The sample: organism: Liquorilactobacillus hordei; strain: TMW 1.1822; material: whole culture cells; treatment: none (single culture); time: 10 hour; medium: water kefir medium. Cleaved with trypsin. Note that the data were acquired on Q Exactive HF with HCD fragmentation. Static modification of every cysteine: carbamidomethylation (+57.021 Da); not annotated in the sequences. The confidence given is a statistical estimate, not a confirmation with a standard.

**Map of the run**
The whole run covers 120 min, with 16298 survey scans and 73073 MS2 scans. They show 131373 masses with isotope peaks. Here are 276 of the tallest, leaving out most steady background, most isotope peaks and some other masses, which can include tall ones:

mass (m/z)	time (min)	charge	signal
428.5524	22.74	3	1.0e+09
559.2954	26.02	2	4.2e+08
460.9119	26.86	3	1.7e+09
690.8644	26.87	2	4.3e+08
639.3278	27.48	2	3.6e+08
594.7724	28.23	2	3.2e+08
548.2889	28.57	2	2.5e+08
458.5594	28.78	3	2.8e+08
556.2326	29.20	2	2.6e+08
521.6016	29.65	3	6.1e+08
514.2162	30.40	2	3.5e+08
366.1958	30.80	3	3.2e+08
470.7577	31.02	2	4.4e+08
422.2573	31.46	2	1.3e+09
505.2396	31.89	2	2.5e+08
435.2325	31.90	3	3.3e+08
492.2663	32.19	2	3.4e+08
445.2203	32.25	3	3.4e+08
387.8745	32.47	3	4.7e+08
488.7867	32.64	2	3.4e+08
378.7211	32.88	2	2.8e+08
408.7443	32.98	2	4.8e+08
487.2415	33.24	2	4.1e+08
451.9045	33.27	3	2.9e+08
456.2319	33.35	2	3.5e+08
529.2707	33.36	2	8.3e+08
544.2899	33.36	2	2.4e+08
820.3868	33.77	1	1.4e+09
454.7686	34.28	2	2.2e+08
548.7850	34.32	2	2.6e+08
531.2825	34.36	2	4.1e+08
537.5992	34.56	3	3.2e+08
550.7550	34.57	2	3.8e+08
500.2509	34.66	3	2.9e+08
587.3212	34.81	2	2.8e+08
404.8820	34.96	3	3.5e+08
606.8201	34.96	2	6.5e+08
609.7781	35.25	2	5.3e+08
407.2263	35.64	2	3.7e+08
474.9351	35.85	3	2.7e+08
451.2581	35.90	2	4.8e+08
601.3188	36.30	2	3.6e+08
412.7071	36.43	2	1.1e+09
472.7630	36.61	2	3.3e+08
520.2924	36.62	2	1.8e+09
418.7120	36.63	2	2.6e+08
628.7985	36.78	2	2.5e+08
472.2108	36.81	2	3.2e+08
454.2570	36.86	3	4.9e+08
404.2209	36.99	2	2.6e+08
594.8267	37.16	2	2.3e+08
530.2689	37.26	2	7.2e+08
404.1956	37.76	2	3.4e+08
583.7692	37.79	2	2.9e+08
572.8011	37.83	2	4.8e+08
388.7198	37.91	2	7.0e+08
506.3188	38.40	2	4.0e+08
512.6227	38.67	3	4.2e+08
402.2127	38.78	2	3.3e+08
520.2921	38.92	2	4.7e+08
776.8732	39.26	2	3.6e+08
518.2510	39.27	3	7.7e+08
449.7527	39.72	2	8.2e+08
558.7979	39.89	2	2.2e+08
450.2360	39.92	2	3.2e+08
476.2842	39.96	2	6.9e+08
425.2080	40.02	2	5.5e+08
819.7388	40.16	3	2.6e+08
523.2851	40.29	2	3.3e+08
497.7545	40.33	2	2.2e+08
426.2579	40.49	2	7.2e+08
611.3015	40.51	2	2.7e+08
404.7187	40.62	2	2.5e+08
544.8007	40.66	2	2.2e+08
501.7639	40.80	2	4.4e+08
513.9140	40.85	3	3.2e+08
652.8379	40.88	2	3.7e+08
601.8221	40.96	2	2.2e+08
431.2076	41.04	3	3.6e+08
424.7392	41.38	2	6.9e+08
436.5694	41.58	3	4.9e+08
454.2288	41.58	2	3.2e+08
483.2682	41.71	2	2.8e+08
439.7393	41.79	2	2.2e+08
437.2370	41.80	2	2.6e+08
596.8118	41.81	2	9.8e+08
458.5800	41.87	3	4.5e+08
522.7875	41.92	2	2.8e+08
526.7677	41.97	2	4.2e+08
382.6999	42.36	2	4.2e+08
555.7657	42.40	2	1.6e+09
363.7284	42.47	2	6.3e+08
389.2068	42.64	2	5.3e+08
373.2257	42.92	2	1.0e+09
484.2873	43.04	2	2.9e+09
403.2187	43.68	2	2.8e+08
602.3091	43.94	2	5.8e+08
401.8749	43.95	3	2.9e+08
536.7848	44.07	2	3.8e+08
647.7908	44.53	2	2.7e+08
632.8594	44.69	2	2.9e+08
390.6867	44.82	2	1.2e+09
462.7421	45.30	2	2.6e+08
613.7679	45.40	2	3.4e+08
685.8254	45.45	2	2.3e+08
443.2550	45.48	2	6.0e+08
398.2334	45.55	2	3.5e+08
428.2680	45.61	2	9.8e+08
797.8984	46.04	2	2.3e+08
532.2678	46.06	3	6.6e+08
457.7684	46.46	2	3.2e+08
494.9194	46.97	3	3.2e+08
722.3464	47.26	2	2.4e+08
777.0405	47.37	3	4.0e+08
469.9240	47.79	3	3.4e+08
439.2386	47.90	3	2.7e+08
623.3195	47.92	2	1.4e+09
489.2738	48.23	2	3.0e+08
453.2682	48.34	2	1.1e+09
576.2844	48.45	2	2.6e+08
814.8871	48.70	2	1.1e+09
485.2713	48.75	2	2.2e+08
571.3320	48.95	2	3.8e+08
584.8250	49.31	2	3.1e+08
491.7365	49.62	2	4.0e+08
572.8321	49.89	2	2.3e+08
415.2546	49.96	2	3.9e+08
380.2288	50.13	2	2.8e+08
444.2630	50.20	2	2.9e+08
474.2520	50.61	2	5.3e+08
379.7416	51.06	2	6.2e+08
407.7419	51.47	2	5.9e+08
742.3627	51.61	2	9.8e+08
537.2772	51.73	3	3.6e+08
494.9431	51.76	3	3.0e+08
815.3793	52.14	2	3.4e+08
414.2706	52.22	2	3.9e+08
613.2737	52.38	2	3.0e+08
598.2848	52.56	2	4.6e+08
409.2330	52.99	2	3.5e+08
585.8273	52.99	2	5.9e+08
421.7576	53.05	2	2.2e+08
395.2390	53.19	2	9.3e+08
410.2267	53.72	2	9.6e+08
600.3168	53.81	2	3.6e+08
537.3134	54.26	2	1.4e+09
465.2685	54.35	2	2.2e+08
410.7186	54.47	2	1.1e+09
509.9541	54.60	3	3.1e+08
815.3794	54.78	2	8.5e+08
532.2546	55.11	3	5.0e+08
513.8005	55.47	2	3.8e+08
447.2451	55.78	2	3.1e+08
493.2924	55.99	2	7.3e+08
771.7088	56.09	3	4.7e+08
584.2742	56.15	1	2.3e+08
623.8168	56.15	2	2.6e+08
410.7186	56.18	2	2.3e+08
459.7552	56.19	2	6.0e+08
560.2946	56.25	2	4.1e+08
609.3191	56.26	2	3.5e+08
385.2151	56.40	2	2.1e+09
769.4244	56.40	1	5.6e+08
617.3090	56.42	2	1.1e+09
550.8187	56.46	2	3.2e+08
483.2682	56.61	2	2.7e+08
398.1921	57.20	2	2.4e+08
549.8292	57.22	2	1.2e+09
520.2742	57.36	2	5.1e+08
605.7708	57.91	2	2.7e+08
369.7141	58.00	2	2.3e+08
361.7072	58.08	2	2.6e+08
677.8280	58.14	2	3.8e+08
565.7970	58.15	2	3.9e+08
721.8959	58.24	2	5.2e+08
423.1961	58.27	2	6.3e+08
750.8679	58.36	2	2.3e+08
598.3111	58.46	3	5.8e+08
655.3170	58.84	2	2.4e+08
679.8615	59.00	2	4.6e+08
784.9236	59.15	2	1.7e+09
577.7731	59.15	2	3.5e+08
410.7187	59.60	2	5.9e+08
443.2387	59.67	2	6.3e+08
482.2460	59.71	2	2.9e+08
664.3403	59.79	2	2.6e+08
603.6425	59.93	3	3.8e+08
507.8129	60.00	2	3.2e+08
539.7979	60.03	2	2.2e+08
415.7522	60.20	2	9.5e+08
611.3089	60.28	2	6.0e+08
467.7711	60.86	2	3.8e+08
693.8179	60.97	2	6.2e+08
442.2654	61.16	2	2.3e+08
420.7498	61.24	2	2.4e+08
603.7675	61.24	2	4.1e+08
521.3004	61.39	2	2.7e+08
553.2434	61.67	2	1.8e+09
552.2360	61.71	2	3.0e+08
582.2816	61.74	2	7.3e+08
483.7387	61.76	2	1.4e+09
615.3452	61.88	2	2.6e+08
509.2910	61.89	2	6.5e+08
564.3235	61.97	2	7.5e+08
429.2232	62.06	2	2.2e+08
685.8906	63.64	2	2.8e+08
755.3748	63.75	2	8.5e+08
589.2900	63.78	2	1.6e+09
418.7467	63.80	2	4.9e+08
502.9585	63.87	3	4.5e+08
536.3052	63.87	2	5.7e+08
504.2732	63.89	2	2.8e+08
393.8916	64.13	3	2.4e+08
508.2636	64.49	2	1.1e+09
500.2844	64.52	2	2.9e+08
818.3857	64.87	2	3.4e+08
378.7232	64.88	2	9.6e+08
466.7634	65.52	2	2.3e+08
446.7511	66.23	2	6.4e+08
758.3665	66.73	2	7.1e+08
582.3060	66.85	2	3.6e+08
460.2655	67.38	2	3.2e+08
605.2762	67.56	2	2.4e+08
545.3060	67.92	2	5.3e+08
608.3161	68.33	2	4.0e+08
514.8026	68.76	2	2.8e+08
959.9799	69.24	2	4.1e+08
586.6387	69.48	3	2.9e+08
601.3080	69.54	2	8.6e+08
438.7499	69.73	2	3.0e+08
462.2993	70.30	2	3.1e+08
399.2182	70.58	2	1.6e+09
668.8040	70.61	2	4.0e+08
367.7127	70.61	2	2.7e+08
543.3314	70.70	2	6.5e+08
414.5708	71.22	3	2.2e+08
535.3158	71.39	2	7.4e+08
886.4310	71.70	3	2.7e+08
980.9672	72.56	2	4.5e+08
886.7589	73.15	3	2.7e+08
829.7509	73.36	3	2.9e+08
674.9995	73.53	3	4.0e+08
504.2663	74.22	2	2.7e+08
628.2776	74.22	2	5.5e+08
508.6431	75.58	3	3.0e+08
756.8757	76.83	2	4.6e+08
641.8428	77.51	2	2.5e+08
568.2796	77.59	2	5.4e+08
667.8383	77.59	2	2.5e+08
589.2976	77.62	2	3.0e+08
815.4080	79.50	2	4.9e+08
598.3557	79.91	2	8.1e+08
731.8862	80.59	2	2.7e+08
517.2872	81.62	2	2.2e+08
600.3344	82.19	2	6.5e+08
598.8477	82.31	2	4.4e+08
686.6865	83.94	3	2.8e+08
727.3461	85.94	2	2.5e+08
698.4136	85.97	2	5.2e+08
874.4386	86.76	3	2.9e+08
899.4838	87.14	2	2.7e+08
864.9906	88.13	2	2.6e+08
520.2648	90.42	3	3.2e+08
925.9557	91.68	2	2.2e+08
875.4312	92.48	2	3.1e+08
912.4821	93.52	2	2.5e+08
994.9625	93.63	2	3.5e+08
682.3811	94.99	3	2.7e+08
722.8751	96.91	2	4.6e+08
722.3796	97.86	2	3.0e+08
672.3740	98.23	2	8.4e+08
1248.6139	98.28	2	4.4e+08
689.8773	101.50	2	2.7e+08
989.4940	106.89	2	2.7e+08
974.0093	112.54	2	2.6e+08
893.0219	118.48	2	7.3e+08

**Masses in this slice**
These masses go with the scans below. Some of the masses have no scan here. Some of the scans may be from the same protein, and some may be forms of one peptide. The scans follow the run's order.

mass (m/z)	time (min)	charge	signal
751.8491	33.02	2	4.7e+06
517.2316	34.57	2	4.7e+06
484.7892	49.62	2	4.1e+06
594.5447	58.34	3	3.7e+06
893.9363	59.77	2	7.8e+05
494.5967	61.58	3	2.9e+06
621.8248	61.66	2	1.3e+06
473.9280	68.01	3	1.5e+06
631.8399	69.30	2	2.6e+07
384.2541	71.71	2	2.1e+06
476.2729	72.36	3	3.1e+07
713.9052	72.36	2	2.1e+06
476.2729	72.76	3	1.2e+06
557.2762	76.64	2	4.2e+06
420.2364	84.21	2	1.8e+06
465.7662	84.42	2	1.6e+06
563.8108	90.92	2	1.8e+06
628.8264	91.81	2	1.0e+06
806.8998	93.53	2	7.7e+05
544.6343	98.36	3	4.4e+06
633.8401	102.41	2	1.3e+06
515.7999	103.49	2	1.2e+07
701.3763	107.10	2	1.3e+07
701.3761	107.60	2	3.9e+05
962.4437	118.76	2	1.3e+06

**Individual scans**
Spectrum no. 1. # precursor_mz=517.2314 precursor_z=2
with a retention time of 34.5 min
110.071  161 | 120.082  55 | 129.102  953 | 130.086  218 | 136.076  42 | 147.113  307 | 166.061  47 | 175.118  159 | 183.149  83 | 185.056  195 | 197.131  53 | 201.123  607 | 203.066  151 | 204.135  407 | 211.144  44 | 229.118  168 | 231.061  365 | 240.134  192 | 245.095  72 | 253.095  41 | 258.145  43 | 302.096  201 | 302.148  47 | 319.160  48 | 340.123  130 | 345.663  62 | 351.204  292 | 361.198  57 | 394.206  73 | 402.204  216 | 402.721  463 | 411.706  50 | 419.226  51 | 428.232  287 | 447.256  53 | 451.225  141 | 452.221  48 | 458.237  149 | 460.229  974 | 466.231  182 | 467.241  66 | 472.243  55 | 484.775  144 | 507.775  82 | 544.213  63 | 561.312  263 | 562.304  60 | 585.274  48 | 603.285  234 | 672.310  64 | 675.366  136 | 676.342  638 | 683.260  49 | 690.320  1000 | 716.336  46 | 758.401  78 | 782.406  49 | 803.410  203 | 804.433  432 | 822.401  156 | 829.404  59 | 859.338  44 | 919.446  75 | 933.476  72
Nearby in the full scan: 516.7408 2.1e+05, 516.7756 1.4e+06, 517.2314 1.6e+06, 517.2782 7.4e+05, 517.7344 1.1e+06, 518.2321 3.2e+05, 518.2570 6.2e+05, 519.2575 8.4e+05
ID: DDISHDGFK
ID confidence: 99%
Protein: Amino acid permease (BSQ49_01010, A0A3Q8C8G3, Liquorilactobacillus hordei)
Fragment annotation:
147.113: y1
351.204: y3
466.231: y4
603.285: y5
302.148: y5(2+)
690.320: y6
345.663: y6(2+)
803.410: y7
402.204: y7(2+)
231.061: b2
683.260: b6
129.102: y1-18
130.086: y1-17
585.274: y5-18
672.310: y6-18
203.066: a2
340.123: internal-SHD
110.071: immonium H
120.082: immonium F

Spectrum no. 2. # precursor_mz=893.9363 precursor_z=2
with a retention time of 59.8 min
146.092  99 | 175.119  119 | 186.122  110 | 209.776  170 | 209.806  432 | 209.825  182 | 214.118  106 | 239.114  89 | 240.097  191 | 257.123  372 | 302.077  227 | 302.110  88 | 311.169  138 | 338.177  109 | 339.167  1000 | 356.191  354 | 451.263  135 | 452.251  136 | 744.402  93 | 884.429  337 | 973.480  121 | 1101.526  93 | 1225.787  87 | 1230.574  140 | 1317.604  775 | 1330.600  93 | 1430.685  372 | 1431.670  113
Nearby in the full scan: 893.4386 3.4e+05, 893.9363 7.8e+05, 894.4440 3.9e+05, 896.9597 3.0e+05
ID: QQVISEQNDNNDLLR isolated at M+1
ID confidence: 99%
Protein: Uncharacterized protein (BSQ49_07255, A0A3Q8CCF8, Liquorilactobacillus hordei)
Fragment annotation:
175.119: y1
744.402: y6
973.480: y8
1101.526: y9
1230.574: y10
1317.604: y11
1430.685: y12
257.123: b2
356.191: b3
239.114: b2-18
240.097: b2-17
338.177: b3-18
339.167: b3-17
451.263: b4-18
452.251: b4-17
884.429: precursor-18(2+)

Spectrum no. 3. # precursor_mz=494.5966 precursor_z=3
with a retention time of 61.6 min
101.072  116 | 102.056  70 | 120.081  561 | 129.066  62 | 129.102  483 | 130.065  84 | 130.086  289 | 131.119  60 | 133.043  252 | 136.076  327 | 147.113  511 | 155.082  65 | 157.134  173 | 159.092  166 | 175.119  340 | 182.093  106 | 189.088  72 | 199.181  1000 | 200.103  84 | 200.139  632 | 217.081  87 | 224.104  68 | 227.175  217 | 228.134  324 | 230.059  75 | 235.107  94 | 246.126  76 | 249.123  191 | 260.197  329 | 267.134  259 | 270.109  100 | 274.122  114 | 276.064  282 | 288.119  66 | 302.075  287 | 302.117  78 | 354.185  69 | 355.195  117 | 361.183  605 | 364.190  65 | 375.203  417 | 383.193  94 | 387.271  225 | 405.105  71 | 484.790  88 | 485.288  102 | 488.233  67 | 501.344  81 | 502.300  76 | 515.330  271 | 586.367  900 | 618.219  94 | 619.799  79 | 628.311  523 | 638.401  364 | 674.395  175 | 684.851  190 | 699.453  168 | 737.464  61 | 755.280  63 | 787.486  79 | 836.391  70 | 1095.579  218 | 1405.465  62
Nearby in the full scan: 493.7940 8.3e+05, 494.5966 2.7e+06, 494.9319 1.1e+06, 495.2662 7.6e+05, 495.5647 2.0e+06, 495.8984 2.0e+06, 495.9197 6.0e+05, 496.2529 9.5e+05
ID: ILCDENVHQLIK
ID confidence: 99%
Protein: Uncharacterized protein (BSQ49_07255, A0A3Q8CCF8, Liquorilactobacillus hordei)
Fragment annotation:
147.113: y1
260.197: y2
501.344: y4
638.401: y5
737.464: y6
1095.579: y9
628.311: y10(2+)
684.851: y11(2+)
227.175: b2
129.102: y1-18
130.086: y1-17
619.799: y10-17(2+)
199.181: a2
405.105: internal-CDE
101.072: immonium Q
102.056: immonium E
133.043: immonium C(cam)

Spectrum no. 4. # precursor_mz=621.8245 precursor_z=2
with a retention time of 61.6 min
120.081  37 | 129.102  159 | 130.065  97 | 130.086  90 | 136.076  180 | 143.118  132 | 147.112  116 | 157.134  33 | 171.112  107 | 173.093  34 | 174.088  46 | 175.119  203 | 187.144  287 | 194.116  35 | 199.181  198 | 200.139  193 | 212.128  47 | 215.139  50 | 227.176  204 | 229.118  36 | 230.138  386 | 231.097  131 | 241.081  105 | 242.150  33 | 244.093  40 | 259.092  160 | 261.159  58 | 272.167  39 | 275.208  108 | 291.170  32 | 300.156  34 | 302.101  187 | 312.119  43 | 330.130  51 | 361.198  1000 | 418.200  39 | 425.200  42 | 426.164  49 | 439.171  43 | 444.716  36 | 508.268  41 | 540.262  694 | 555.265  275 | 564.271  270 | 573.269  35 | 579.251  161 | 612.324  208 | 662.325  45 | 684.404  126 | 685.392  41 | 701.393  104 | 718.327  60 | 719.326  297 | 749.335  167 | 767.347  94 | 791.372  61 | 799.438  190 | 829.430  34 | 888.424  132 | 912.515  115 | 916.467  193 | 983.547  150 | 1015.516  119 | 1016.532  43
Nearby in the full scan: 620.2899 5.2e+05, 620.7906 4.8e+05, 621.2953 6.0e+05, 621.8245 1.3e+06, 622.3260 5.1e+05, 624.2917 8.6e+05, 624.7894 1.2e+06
ID: EEALDFYVKK isolated at M+1
ID confidence: 99%
Protein: VOC domain-containing protein (BSQ49_11670, A0A3S6QRQ0, Liquorilactobacillus hordei)
Fragment annotation:
147.112: y1
275.208: y2
684.404: y5
799.438: y6
912.515: y7
983.547: y8
259.092: b2
330.130: b3
129.102: y1-18
130.086: y1-17
241.081: b2-18
312.119: b3-18
425.200: b4-18
231.097: a2
612.324: precursor-18(2+)
300.156: internal-ALD
426.164: internal-DFY
120.081: immonium F
136.076: immonium Y

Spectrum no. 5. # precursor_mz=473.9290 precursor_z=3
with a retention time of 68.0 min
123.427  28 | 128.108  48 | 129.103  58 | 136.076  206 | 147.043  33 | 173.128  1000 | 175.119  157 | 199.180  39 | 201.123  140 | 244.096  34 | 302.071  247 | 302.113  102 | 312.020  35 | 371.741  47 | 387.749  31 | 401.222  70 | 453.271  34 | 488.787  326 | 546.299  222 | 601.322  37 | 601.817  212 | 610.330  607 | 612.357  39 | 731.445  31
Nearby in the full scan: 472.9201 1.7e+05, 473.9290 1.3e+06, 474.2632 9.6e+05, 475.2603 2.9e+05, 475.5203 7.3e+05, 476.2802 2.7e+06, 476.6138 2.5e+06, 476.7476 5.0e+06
ID: not identified

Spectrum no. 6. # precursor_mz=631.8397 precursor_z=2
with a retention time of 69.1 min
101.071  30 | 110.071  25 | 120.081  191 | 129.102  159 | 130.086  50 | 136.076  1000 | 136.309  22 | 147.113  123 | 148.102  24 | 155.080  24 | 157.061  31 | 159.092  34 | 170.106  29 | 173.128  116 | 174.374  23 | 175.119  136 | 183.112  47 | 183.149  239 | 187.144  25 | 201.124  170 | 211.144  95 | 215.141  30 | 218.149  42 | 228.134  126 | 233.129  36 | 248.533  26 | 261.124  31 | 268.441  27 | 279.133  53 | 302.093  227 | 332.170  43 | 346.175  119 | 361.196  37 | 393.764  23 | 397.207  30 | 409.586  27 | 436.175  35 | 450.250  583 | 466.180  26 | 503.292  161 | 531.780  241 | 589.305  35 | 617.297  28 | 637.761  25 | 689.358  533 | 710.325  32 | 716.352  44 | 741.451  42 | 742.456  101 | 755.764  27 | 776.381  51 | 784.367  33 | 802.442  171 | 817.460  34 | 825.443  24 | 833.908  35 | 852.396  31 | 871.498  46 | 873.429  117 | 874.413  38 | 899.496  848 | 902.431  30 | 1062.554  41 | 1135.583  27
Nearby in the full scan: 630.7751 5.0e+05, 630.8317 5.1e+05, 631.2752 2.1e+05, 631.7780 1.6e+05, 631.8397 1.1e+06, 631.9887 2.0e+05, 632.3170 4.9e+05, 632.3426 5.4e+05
ID: LSYPIGEGTGLR
ID confidence: 99%
Protein: VOC domain-containing protein (BSQ49_11670, A0A3S6QRQ0, Liquorilactobacillus hordei)
Fragment annotation:
175.119: y1
503.292: y5
689.358: y7
802.442: y8
899.496: y9
450.250: y9(2+)
1062.554: y10
531.780: y10(2+)
201.124: b2
183.112: b2-18
346.175: b3-18
173.128: a2
183.149: internal-PI-28
211.144: internal-PI
233.129: internal-YP-28
261.124: internal-YP
397.207: internal-PIGE
136.076: immonium Y

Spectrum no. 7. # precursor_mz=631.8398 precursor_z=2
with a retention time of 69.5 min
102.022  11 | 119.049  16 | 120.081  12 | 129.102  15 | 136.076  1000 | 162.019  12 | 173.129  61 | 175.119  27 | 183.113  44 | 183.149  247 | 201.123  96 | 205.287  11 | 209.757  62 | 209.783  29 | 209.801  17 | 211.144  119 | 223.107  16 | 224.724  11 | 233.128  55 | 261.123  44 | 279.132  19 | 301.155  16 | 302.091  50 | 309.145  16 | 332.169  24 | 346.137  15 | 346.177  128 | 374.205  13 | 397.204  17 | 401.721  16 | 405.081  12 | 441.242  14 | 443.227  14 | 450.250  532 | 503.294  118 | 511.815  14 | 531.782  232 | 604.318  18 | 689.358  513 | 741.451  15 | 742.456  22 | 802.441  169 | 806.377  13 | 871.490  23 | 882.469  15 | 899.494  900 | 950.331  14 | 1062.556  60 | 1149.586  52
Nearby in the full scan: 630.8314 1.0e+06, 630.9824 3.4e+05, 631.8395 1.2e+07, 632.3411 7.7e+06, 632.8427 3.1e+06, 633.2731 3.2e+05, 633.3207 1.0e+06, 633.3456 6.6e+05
The same precursor as scan 6 and at about the same time. Recurring here: that scan's y1, y5, y7, y8, y9, y9(2+), y10 and y10(2+).
ID: LSYPIGEGTGLR
ID confidence: 99%
Protein: VOC domain-containing protein (BSQ49_11670, A0A3S6QRQ0, Liquorilactobacillus hordei)
Fragment annotation:
175.119: y1
503.294: y5
689.358: y7
802.441: y8
401.721: y8(2+)
899.494: y9
450.250: y9(2+)
1062.556: y10
531.782: y10(2+)
1149.586: y11
201.123: b2
882.469: y9-17
441.242: y9-18(2+)
183.113: b2-18
346.177: b3-18
443.227: b4-18
173.129: a2
183.149: internal-PI-28
211.144: internal-PI
233.128: internal-YP-28
261.123: internal-YP
374.205: internal-YPI
136.076: immonium Y

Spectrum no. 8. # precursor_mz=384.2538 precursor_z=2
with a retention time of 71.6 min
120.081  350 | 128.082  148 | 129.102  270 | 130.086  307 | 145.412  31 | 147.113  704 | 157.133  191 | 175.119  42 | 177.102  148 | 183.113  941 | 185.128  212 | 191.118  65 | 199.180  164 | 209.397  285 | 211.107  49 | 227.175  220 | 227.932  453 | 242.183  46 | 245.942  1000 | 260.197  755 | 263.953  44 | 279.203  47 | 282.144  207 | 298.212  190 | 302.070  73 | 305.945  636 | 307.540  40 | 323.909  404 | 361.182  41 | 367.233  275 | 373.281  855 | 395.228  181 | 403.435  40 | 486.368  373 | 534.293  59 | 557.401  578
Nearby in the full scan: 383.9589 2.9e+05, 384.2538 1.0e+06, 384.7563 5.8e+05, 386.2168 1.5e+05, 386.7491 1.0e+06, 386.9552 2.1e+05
ID: (pyro)-QVLALIK
ID confidence: 85%
Alternative assignments: (pyro)-QVALLIK (10%)
The peaks leave doubt about the order of one residue pair.
Protein: Cytochrome B pre-mRNA-processing protein 1 (CBP1, P07252, Saccharomyces cerevisiae)
Fragment annotation (first sequence):
147.113: y1
260.197: y2
373.281: y3
557.401: y5
279.203: y5(2+)
211.107: b2
395.228: b4
129.102: y1-18
130.086: y1-17
183.113: a2
367.233: a4
157.133: internal-LA-28
185.128: internal-LA
199.180: internal-LI-28
227.175: internal-LI
298.212: internal-LAL

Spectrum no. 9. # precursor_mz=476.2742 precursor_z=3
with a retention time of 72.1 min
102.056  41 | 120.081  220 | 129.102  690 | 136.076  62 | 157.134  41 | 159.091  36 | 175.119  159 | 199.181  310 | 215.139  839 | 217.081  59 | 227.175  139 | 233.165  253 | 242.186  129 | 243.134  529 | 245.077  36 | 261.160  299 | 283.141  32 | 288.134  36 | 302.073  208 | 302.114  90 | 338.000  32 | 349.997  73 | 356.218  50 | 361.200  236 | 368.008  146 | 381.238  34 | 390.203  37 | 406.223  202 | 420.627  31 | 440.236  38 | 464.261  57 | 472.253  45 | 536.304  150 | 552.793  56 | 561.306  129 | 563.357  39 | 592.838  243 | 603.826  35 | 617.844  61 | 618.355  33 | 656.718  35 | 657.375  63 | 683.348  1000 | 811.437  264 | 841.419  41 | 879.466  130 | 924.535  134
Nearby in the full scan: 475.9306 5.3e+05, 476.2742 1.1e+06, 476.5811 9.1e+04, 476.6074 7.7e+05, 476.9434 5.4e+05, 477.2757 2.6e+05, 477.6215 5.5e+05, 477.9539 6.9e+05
ID: LELFIKPNAPER
ID confidence: 99%
Protein: VOC domain-containing protein (BSQ49_11670, A0A3S6QRQ0, Liquorilactobacillus hordei)
Fragment annotation:
175.119: y1
472.253: y4
683.348: y6
811.437: y7
406.223: y7(2+)
924.535: y8
536.304: y9(2+)
592.838: y10(2+)
657.375: y11(2+)
243.134: b2
356.218: b3
617.844: b11-18(2+)
215.139: a2
233.165: internal-LF-28
242.186: internal-IK
261.160: internal-LF
283.141: internal-PNA
390.203: internal-ELF
102.056: immonium E
120.081: immonium F

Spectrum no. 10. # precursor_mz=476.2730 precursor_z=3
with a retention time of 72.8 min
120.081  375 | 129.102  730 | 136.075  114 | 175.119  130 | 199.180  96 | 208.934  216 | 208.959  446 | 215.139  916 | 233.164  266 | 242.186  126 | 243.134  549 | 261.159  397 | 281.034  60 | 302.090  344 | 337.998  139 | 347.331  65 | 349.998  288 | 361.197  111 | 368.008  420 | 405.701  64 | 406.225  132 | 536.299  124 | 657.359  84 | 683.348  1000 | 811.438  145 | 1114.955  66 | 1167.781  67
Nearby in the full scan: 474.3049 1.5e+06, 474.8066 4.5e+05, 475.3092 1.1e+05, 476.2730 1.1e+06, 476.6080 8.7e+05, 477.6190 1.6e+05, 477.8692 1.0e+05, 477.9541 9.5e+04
Same precursor as scan 9. Shared peaks include that scan's b2, y1, y6, y7, y7(2+), y9(2+) and y11(2+).
ID: LELFIKPNAPER
ID confidence: 99%
Protein: VOC domain-containing protein (BSQ49_11670, A0A3S6QRQ0, Liquorilactobacillus hordei)
Fragment annotation:
175.119: y1
683.348: y6
811.438: y7
406.225: y7(2+)
536.299: y9(2+)
657.359: y11(2+)
243.134: b2
215.139: a2
233.164: internal-LF-28
242.186: internal-IK
261.159: internal-LF
120.081: immonium F

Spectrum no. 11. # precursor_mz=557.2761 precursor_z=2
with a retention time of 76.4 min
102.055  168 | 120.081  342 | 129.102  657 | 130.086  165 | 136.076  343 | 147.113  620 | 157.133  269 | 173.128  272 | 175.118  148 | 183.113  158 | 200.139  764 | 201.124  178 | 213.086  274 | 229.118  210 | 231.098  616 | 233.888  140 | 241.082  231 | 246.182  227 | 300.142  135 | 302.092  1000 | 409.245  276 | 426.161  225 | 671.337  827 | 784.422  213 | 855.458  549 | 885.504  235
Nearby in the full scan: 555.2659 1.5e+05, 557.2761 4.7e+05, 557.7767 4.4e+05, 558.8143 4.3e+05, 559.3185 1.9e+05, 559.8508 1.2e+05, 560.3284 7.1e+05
ID: EEALDFYVK
ID confidence: 98%
Protein: VOC domain-containing protein (BSQ49_11670, A0A3S6QRQ0, Liquorilactobacillus hordei)
Fragment annotation:
147.113: y1
246.182: y2
409.245: y3
671.337: y5
784.422: y6
855.458: y7
129.102: y1-18
130.086: y1-17
241.082: b2-18
102.055: a1
231.098: a2
201.124: internal-LD-28
229.118: internal-LD
120.081: immonium F
136.076: immonium Y

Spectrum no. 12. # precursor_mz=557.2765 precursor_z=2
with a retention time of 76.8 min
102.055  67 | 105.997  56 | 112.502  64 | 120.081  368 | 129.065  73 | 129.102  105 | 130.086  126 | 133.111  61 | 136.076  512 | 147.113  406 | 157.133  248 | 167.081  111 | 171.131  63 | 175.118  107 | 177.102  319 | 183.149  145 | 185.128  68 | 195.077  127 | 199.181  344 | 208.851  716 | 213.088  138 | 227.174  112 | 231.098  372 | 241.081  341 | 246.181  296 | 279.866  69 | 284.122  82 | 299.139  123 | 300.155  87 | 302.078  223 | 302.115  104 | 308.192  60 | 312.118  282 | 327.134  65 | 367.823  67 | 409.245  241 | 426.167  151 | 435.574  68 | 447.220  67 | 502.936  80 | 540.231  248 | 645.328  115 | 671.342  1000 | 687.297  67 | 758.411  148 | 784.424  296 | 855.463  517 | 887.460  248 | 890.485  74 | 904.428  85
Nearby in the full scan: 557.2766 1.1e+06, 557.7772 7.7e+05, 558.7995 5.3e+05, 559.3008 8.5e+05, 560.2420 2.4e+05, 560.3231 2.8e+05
The same precursor as scan 11 and at about the same time. Recurring here: scan 11's y1, y2, y3, y5, y6 and y7.
ID: EEALDFYVK
ID confidence: 98%
Protein: VOC domain-containing protein (BSQ49_11670, A0A3S6QRQ0, Liquorilactobacillus hordei)
Fragment annotation:
147.113: y1
246.181: y2
409.245: y3
671.342: y5
784.424: y6
855.463: y7
129.102: y1-18
130.086: y1-17
241.081: b2-18
312.118: b3-18
540.231: b5-18
687.297: b6-18
102.055: a1
231.098: a2
157.133: internal-AL-28
185.128: internal-AL
300.155: internal-ALD
426.167: internal-DFY
120.081: immonium F
136.076: immonium Y

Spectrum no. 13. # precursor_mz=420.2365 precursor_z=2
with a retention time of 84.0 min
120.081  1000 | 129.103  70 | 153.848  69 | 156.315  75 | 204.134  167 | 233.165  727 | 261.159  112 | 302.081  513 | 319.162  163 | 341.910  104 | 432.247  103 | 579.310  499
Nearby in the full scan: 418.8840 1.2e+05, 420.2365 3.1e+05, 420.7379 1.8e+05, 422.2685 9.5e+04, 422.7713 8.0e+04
ID: FLFIDGK
ID confidence: 99%
Protein: Uncharacterized protein (BSQ49_07255, A0A3Q8CCF8, Liquorilactobacillus hordei)
Fragment annotation:
204.134: y2
319.162: y3
432.247: y4
579.310: y5
261.159: b2
129.103: y1-18
233.165: a2
120.081: immonium F

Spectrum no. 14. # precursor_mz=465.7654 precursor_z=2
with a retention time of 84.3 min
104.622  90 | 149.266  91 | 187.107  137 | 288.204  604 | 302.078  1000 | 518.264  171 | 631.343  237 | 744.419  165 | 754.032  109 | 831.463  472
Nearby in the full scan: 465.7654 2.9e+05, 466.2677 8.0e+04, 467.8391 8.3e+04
ID: VSILDDLR
ID confidence: 99%
Protein: Uncharacterized protein (BSQ49_07255, A0A3Q8CCF8, Liquorilactobacillus hordei)
Fragment annotation:
288.204: y2
518.264: y4
631.343: y5
744.419: y6
831.463: y7
187.107: b2

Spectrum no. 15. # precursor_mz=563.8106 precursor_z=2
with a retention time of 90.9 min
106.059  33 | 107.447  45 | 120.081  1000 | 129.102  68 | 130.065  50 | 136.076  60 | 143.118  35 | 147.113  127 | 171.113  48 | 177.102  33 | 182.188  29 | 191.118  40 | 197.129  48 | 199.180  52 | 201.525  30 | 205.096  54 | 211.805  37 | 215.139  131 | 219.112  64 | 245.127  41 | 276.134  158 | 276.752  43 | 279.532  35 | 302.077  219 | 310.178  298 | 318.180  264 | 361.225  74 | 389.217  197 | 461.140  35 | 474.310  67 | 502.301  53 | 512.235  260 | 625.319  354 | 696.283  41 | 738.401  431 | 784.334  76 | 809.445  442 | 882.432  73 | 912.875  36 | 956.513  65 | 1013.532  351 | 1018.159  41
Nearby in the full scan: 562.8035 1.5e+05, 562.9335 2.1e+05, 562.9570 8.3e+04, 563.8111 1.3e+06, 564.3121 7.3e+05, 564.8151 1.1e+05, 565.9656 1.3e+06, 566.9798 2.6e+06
ID: LGFAIISDYK
ID confidence: 99%
Protein: VOC domain-containing protein (BSQ49_11670, A0A3S6QRQ0, Liquorilactobacillus hordei)
Fragment annotation:
147.113: y1
310.178: y2
512.235: y4
625.319: y5
738.401: y6
809.445: y7
956.513: y8
1013.532: y9
171.113: b2
318.180: b3
389.217: b4
502.301: b5
129.102: y1-18
143.118: a2
361.225: a4
474.310: a5
177.102: internal-GF-28
191.118: internal-FA-28
205.096: internal-GF
219.112: internal-FA
276.134: internal-GFA
120.081: immonium F
136.076: immonium Y

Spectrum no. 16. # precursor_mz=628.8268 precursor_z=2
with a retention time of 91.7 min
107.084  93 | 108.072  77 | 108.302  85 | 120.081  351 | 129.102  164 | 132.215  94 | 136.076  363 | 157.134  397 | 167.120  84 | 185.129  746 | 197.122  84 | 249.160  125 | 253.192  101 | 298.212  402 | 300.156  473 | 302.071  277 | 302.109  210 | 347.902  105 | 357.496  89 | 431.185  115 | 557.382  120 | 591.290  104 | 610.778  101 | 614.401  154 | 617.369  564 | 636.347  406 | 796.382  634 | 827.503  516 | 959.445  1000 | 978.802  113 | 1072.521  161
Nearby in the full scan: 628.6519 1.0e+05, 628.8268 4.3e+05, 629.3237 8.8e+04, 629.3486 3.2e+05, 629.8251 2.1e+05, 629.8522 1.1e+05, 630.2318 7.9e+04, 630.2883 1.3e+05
ID: ALIYCGLFSGR
ID confidence: 90%
Protein: Uncharacterized protein (BSQ49_07255, A0A3Q8CCF8, Liquorilactobacillus hordei)
Fragment annotation:
636.347: y6
796.382: y7
959.445: y8
1072.521: y9
185.129: b2
298.212: b3
167.120: b2-18
157.134: a2
120.081: immonium F
136.076: immonium Y

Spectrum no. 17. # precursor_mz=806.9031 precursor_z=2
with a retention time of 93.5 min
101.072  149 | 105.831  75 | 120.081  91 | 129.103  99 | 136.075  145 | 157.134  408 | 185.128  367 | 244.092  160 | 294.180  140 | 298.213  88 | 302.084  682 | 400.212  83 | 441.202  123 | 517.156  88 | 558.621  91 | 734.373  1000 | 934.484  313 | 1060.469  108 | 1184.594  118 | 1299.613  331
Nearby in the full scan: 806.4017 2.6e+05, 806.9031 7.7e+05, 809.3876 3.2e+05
ID: ALQDSYSLPLDDFK isolated at M+1
ID confidence: 90%
Protein: Uncharacterized protein (BSQ49_07255, A0A3Q8CCF8, Liquorilactobacillus hordei)
Fragment annotation:
294.180: y2
734.373: y6
934.484: y8
1184.594: y10
1299.613: y11
185.128: b2
129.103: y1-18
157.134: a2
244.092: internal-QD
101.072: immonium Q
120.081: immonium F
136.075: immonium Y

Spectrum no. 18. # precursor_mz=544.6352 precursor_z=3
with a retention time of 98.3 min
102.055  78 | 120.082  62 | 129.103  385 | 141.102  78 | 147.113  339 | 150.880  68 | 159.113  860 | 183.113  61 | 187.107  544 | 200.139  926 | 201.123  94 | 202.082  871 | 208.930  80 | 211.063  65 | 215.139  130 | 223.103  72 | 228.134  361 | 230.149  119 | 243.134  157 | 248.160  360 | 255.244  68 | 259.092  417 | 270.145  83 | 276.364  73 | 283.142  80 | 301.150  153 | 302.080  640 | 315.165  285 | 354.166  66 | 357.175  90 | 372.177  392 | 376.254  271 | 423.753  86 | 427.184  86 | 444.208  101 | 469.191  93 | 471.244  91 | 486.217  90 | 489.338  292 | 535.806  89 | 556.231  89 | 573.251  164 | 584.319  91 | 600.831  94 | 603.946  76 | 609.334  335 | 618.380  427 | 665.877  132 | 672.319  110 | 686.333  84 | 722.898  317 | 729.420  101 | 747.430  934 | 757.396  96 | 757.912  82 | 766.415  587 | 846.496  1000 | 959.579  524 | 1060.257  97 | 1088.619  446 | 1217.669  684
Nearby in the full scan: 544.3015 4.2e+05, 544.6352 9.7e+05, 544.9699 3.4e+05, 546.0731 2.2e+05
ID: VSNIEEIVEELKTK isolated at M+1
ID confidence: 99%
Protein: VOC domain-containing protein (BSQ49_11670, A0A3S6QRQ0, Liquorilactobacillus hordei)
Fragment annotation:
147.113: y1
248.160: y2
376.254: y3
489.338: y4
618.380: y5
747.430: y6
846.496: y7
423.753: y7(2+)
959.579: y8
1088.619: y9
1217.669: y10
609.334: y10(2+)
665.877: y11(2+)
722.898: y12(2+)
766.415: y13(2+)
187.107: b2
301.150: b3
672.319: b6
129.103: y1-18
230.149: y2-18
729.420: y6-18
535.806: y9-18(2+)
283.142: b3-18
159.113: a2
200.139: internal-NI-28
202.082: internal-SN
215.139: internal-IE-28
228.134: internal-NI
243.134: internal-IE
259.092: internal-EE
315.165: internal-SNI
354.166: internal-IEE-18
357.175: internal-NIE
372.177: internal-IEE
444.208: internal-SNIE
471.244: internal-EEIV
486.217: internal-NIEE
102.055: immonium E

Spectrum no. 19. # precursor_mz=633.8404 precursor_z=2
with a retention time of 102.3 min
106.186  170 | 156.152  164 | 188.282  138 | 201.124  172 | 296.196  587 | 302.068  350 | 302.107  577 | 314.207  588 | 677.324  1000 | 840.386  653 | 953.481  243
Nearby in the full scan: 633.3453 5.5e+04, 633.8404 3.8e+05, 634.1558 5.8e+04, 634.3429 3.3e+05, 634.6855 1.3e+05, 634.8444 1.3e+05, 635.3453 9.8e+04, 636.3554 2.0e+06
ID: LSLLYPFEER
ID confidence: 90%
Protein: Uncharacterized protein (BSQ49_07255, A0A3Q8CCF8, Liquorilactobacillus hordei)
Fragment annotation:
677.324: y5
840.386: y6
953.481: y7
201.124: b2
314.207: b3
296.196: b3-18

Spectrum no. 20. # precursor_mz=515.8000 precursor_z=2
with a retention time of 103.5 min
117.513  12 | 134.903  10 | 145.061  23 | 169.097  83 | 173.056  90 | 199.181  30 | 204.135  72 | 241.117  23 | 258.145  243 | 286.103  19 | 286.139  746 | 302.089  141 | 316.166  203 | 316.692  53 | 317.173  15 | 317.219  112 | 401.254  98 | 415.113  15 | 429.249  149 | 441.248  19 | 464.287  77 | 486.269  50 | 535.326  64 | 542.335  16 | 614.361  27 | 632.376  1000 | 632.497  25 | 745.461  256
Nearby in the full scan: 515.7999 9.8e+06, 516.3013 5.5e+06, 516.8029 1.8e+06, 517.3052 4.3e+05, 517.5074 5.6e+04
ID: DGLLPAFLGK
ID confidence: 99%
Protein: Amino acid permease (BSQ49_01010, A0A3Q8C8G3, Liquorilactobacillus hordei)
Fragment annotation:
204.135: y2
317.219: y3
464.287: y4
535.326: y5
632.376: y6
316.692: y6(2+)
745.461: y7
173.056: b2
286.139: b3
145.061: a2
258.145: a3
169.097: internal-PA
316.166: internal-PAF
429.249: internal-LPAF
486.269: internal-PAFLG

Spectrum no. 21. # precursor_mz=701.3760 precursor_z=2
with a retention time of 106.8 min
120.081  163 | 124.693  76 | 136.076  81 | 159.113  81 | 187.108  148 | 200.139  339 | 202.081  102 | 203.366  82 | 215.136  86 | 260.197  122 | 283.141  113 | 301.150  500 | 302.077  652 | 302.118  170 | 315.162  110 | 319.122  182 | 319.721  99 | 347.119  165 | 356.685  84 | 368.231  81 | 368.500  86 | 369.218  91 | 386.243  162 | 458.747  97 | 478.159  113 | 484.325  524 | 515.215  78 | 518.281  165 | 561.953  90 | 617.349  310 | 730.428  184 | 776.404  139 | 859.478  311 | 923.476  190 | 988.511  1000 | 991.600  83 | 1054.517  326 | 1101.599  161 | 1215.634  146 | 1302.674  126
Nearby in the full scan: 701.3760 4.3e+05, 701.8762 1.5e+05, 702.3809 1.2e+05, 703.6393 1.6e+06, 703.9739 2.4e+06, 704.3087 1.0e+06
ID: VSNIEEIVEELK
ID confidence: 99%
Protein: VOC domain-containing protein (BSQ49_11670, A0A3S6QRQ0, Liquorilactobacillus hordei)
Fragment annotation:
260.197: y2
518.281: y4
617.349: y5
730.428: y6
859.478: y7
988.511: y8
1101.599: y9
1215.634: y10
1302.674: y11
187.108: b2
301.150: b3
283.141: b3-18
159.113: a2
202.081: internal-SN
Probably mixed in: CWMFAALNTMR (2+, m/z 700.81): b2 347.119, b3 478.159, y7 776.404, y8 923.476, y9 1054.517

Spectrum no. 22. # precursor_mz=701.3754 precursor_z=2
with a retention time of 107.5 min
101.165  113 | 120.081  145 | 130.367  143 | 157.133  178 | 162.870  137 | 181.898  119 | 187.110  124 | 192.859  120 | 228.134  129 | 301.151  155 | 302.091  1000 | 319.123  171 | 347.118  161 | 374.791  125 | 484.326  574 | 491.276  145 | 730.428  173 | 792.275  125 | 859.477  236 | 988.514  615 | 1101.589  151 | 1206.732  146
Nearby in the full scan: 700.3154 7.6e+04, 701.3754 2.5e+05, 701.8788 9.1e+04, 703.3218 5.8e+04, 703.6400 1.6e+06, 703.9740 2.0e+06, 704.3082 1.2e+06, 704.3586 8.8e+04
Same precursor as scan 21. Shared peaks include scan 21's b2, b3, y6, y7, y8 and y9.
ID: VSNIEEIVEELK
ID confidence: 90%
Protein: VOC domain-containing protein (BSQ49_11670, A0A3S6QRQ0, Liquorilactobacillus hordei)
Fragment annotation:
730.428: y6
859.477: y7
988.514: y8
1101.589: y9
187.110: b2
301.151: b3

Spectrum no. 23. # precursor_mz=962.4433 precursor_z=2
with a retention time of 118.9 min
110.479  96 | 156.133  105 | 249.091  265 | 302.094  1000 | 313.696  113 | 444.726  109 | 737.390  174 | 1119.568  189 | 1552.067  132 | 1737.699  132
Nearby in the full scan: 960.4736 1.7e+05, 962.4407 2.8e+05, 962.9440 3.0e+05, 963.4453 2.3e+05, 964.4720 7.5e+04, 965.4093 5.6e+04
ID: M(ox)TFFFDPDGLPLELHE
ID confidence: 60%
Protein: VOC domain-containing protein (BSQ49_11670, A0A3S6QRQ0, Liquorilactobacillus hordei), if the peptide is right
Fragment annotation:
737.390: y6
1119.568: y10
249.091: b2

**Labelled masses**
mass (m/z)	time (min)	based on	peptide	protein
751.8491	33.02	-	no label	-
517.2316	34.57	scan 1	DDISHDGFK	Amino acid permease (A0A3Q8C8G3)
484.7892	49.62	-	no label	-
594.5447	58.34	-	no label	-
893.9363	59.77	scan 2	QQVISEQNDNNDLLR isolated at M+1	Uncharacterized protein (A0A3Q8CCF8)
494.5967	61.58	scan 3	ILCDENVHQLIK	Uncharacterized protein (A0A3Q8CCF8)
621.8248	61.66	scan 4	EEALDFYVKK isolated at M+1	VOC domain-containing protein (A0A3S6QRQ0)
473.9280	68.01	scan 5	no label	-
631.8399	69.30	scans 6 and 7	LSYPIGEGTGLR	VOC domain-containing protein (A0A3S6QRQ0)
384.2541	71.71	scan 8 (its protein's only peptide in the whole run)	(pyro)-QVLALIK	CBP1 (rests on one peptide)
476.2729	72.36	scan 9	LELFIKPNAPER	VOC domain-containing protein (A0A3S6QRQ0)
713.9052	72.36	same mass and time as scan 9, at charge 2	LELFIKPNAPER	VOC domain-containing protein (A0A3S6QRQ0)
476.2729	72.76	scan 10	LELFIKPNAPER	VOC domain-containing protein (A0A3S6QRQ0)
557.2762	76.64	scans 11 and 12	EEALDFYVK	VOC domain-containing protein (A0A3S6QRQ0)
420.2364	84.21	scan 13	FLFIDGK	Uncharacterized protein (A0A3Q8CCF8)
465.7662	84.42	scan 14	VSILDDLR	Uncharacterized protein (A0A3Q8CCF8)
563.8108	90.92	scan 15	LGFAIISDYK	VOC domain-containing protein (A0A3S6QRQ0)
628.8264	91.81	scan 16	ALIYCGLFSGR	Uncharacterized protein (A0A3Q8CCF8)
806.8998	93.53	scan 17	ALQDSYSLPLDDFK isolated at M+1	Uncharacterized protein (A0A3Q8CCF8)
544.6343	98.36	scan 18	VSNIEEIVEELKTK isolated at M+1	VOC domain-containing protein (A0A3S6QRQ0)
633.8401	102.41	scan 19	LSLLYPFEER	Uncharacterized protein (A0A3Q8CCF8)
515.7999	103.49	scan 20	DGLLPAFLGK	Amino acid permease (A0A3Q8C8G3)
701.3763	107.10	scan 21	VSNIEEIVEELK	VOC domain-containing protein (A0A3S6QRQ0)
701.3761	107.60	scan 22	VSNIEEIVEELK	VOC domain-containing protein (A0A3S6QRQ0)
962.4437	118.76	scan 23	M(ox)TFFFDPDGLPLELHE (uncertain)	VOC domain-containing protein (A0A3S6QRQ0), if the peptide is right

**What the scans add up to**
- Scans 1 and 20: 2 peptides of Amino acid permease (BSQ49_01010, A0A3Q8C8G3, Liquorilactobacillus hordei). These scans cover residues 335-344 and 401-409 of its 462 residues.
- Scans 2, 3, 13, 14, 16, 17 and 19: 7 peptides of Uncharacterized protein (BSQ49_07255, A0A3Q8CCF8, Liquorilactobacillus hordei). These scans cover residues 133-143, 148-161, 167-186, 196-202, 225-239 and 247-256 of its 296 residues.
- Scans 4, 6, 7, 9, 10, 11, 12, 15, 18, 21 and 22: 7 peptides of VOC domain-containing protein (BSQ49_11670, A0A3S6QRQ0, Liquorilactobacillus hordei). These scans cover residues 17-36, 54-77 and 83-96 of its 128 residues. Scan 23 may belong here too.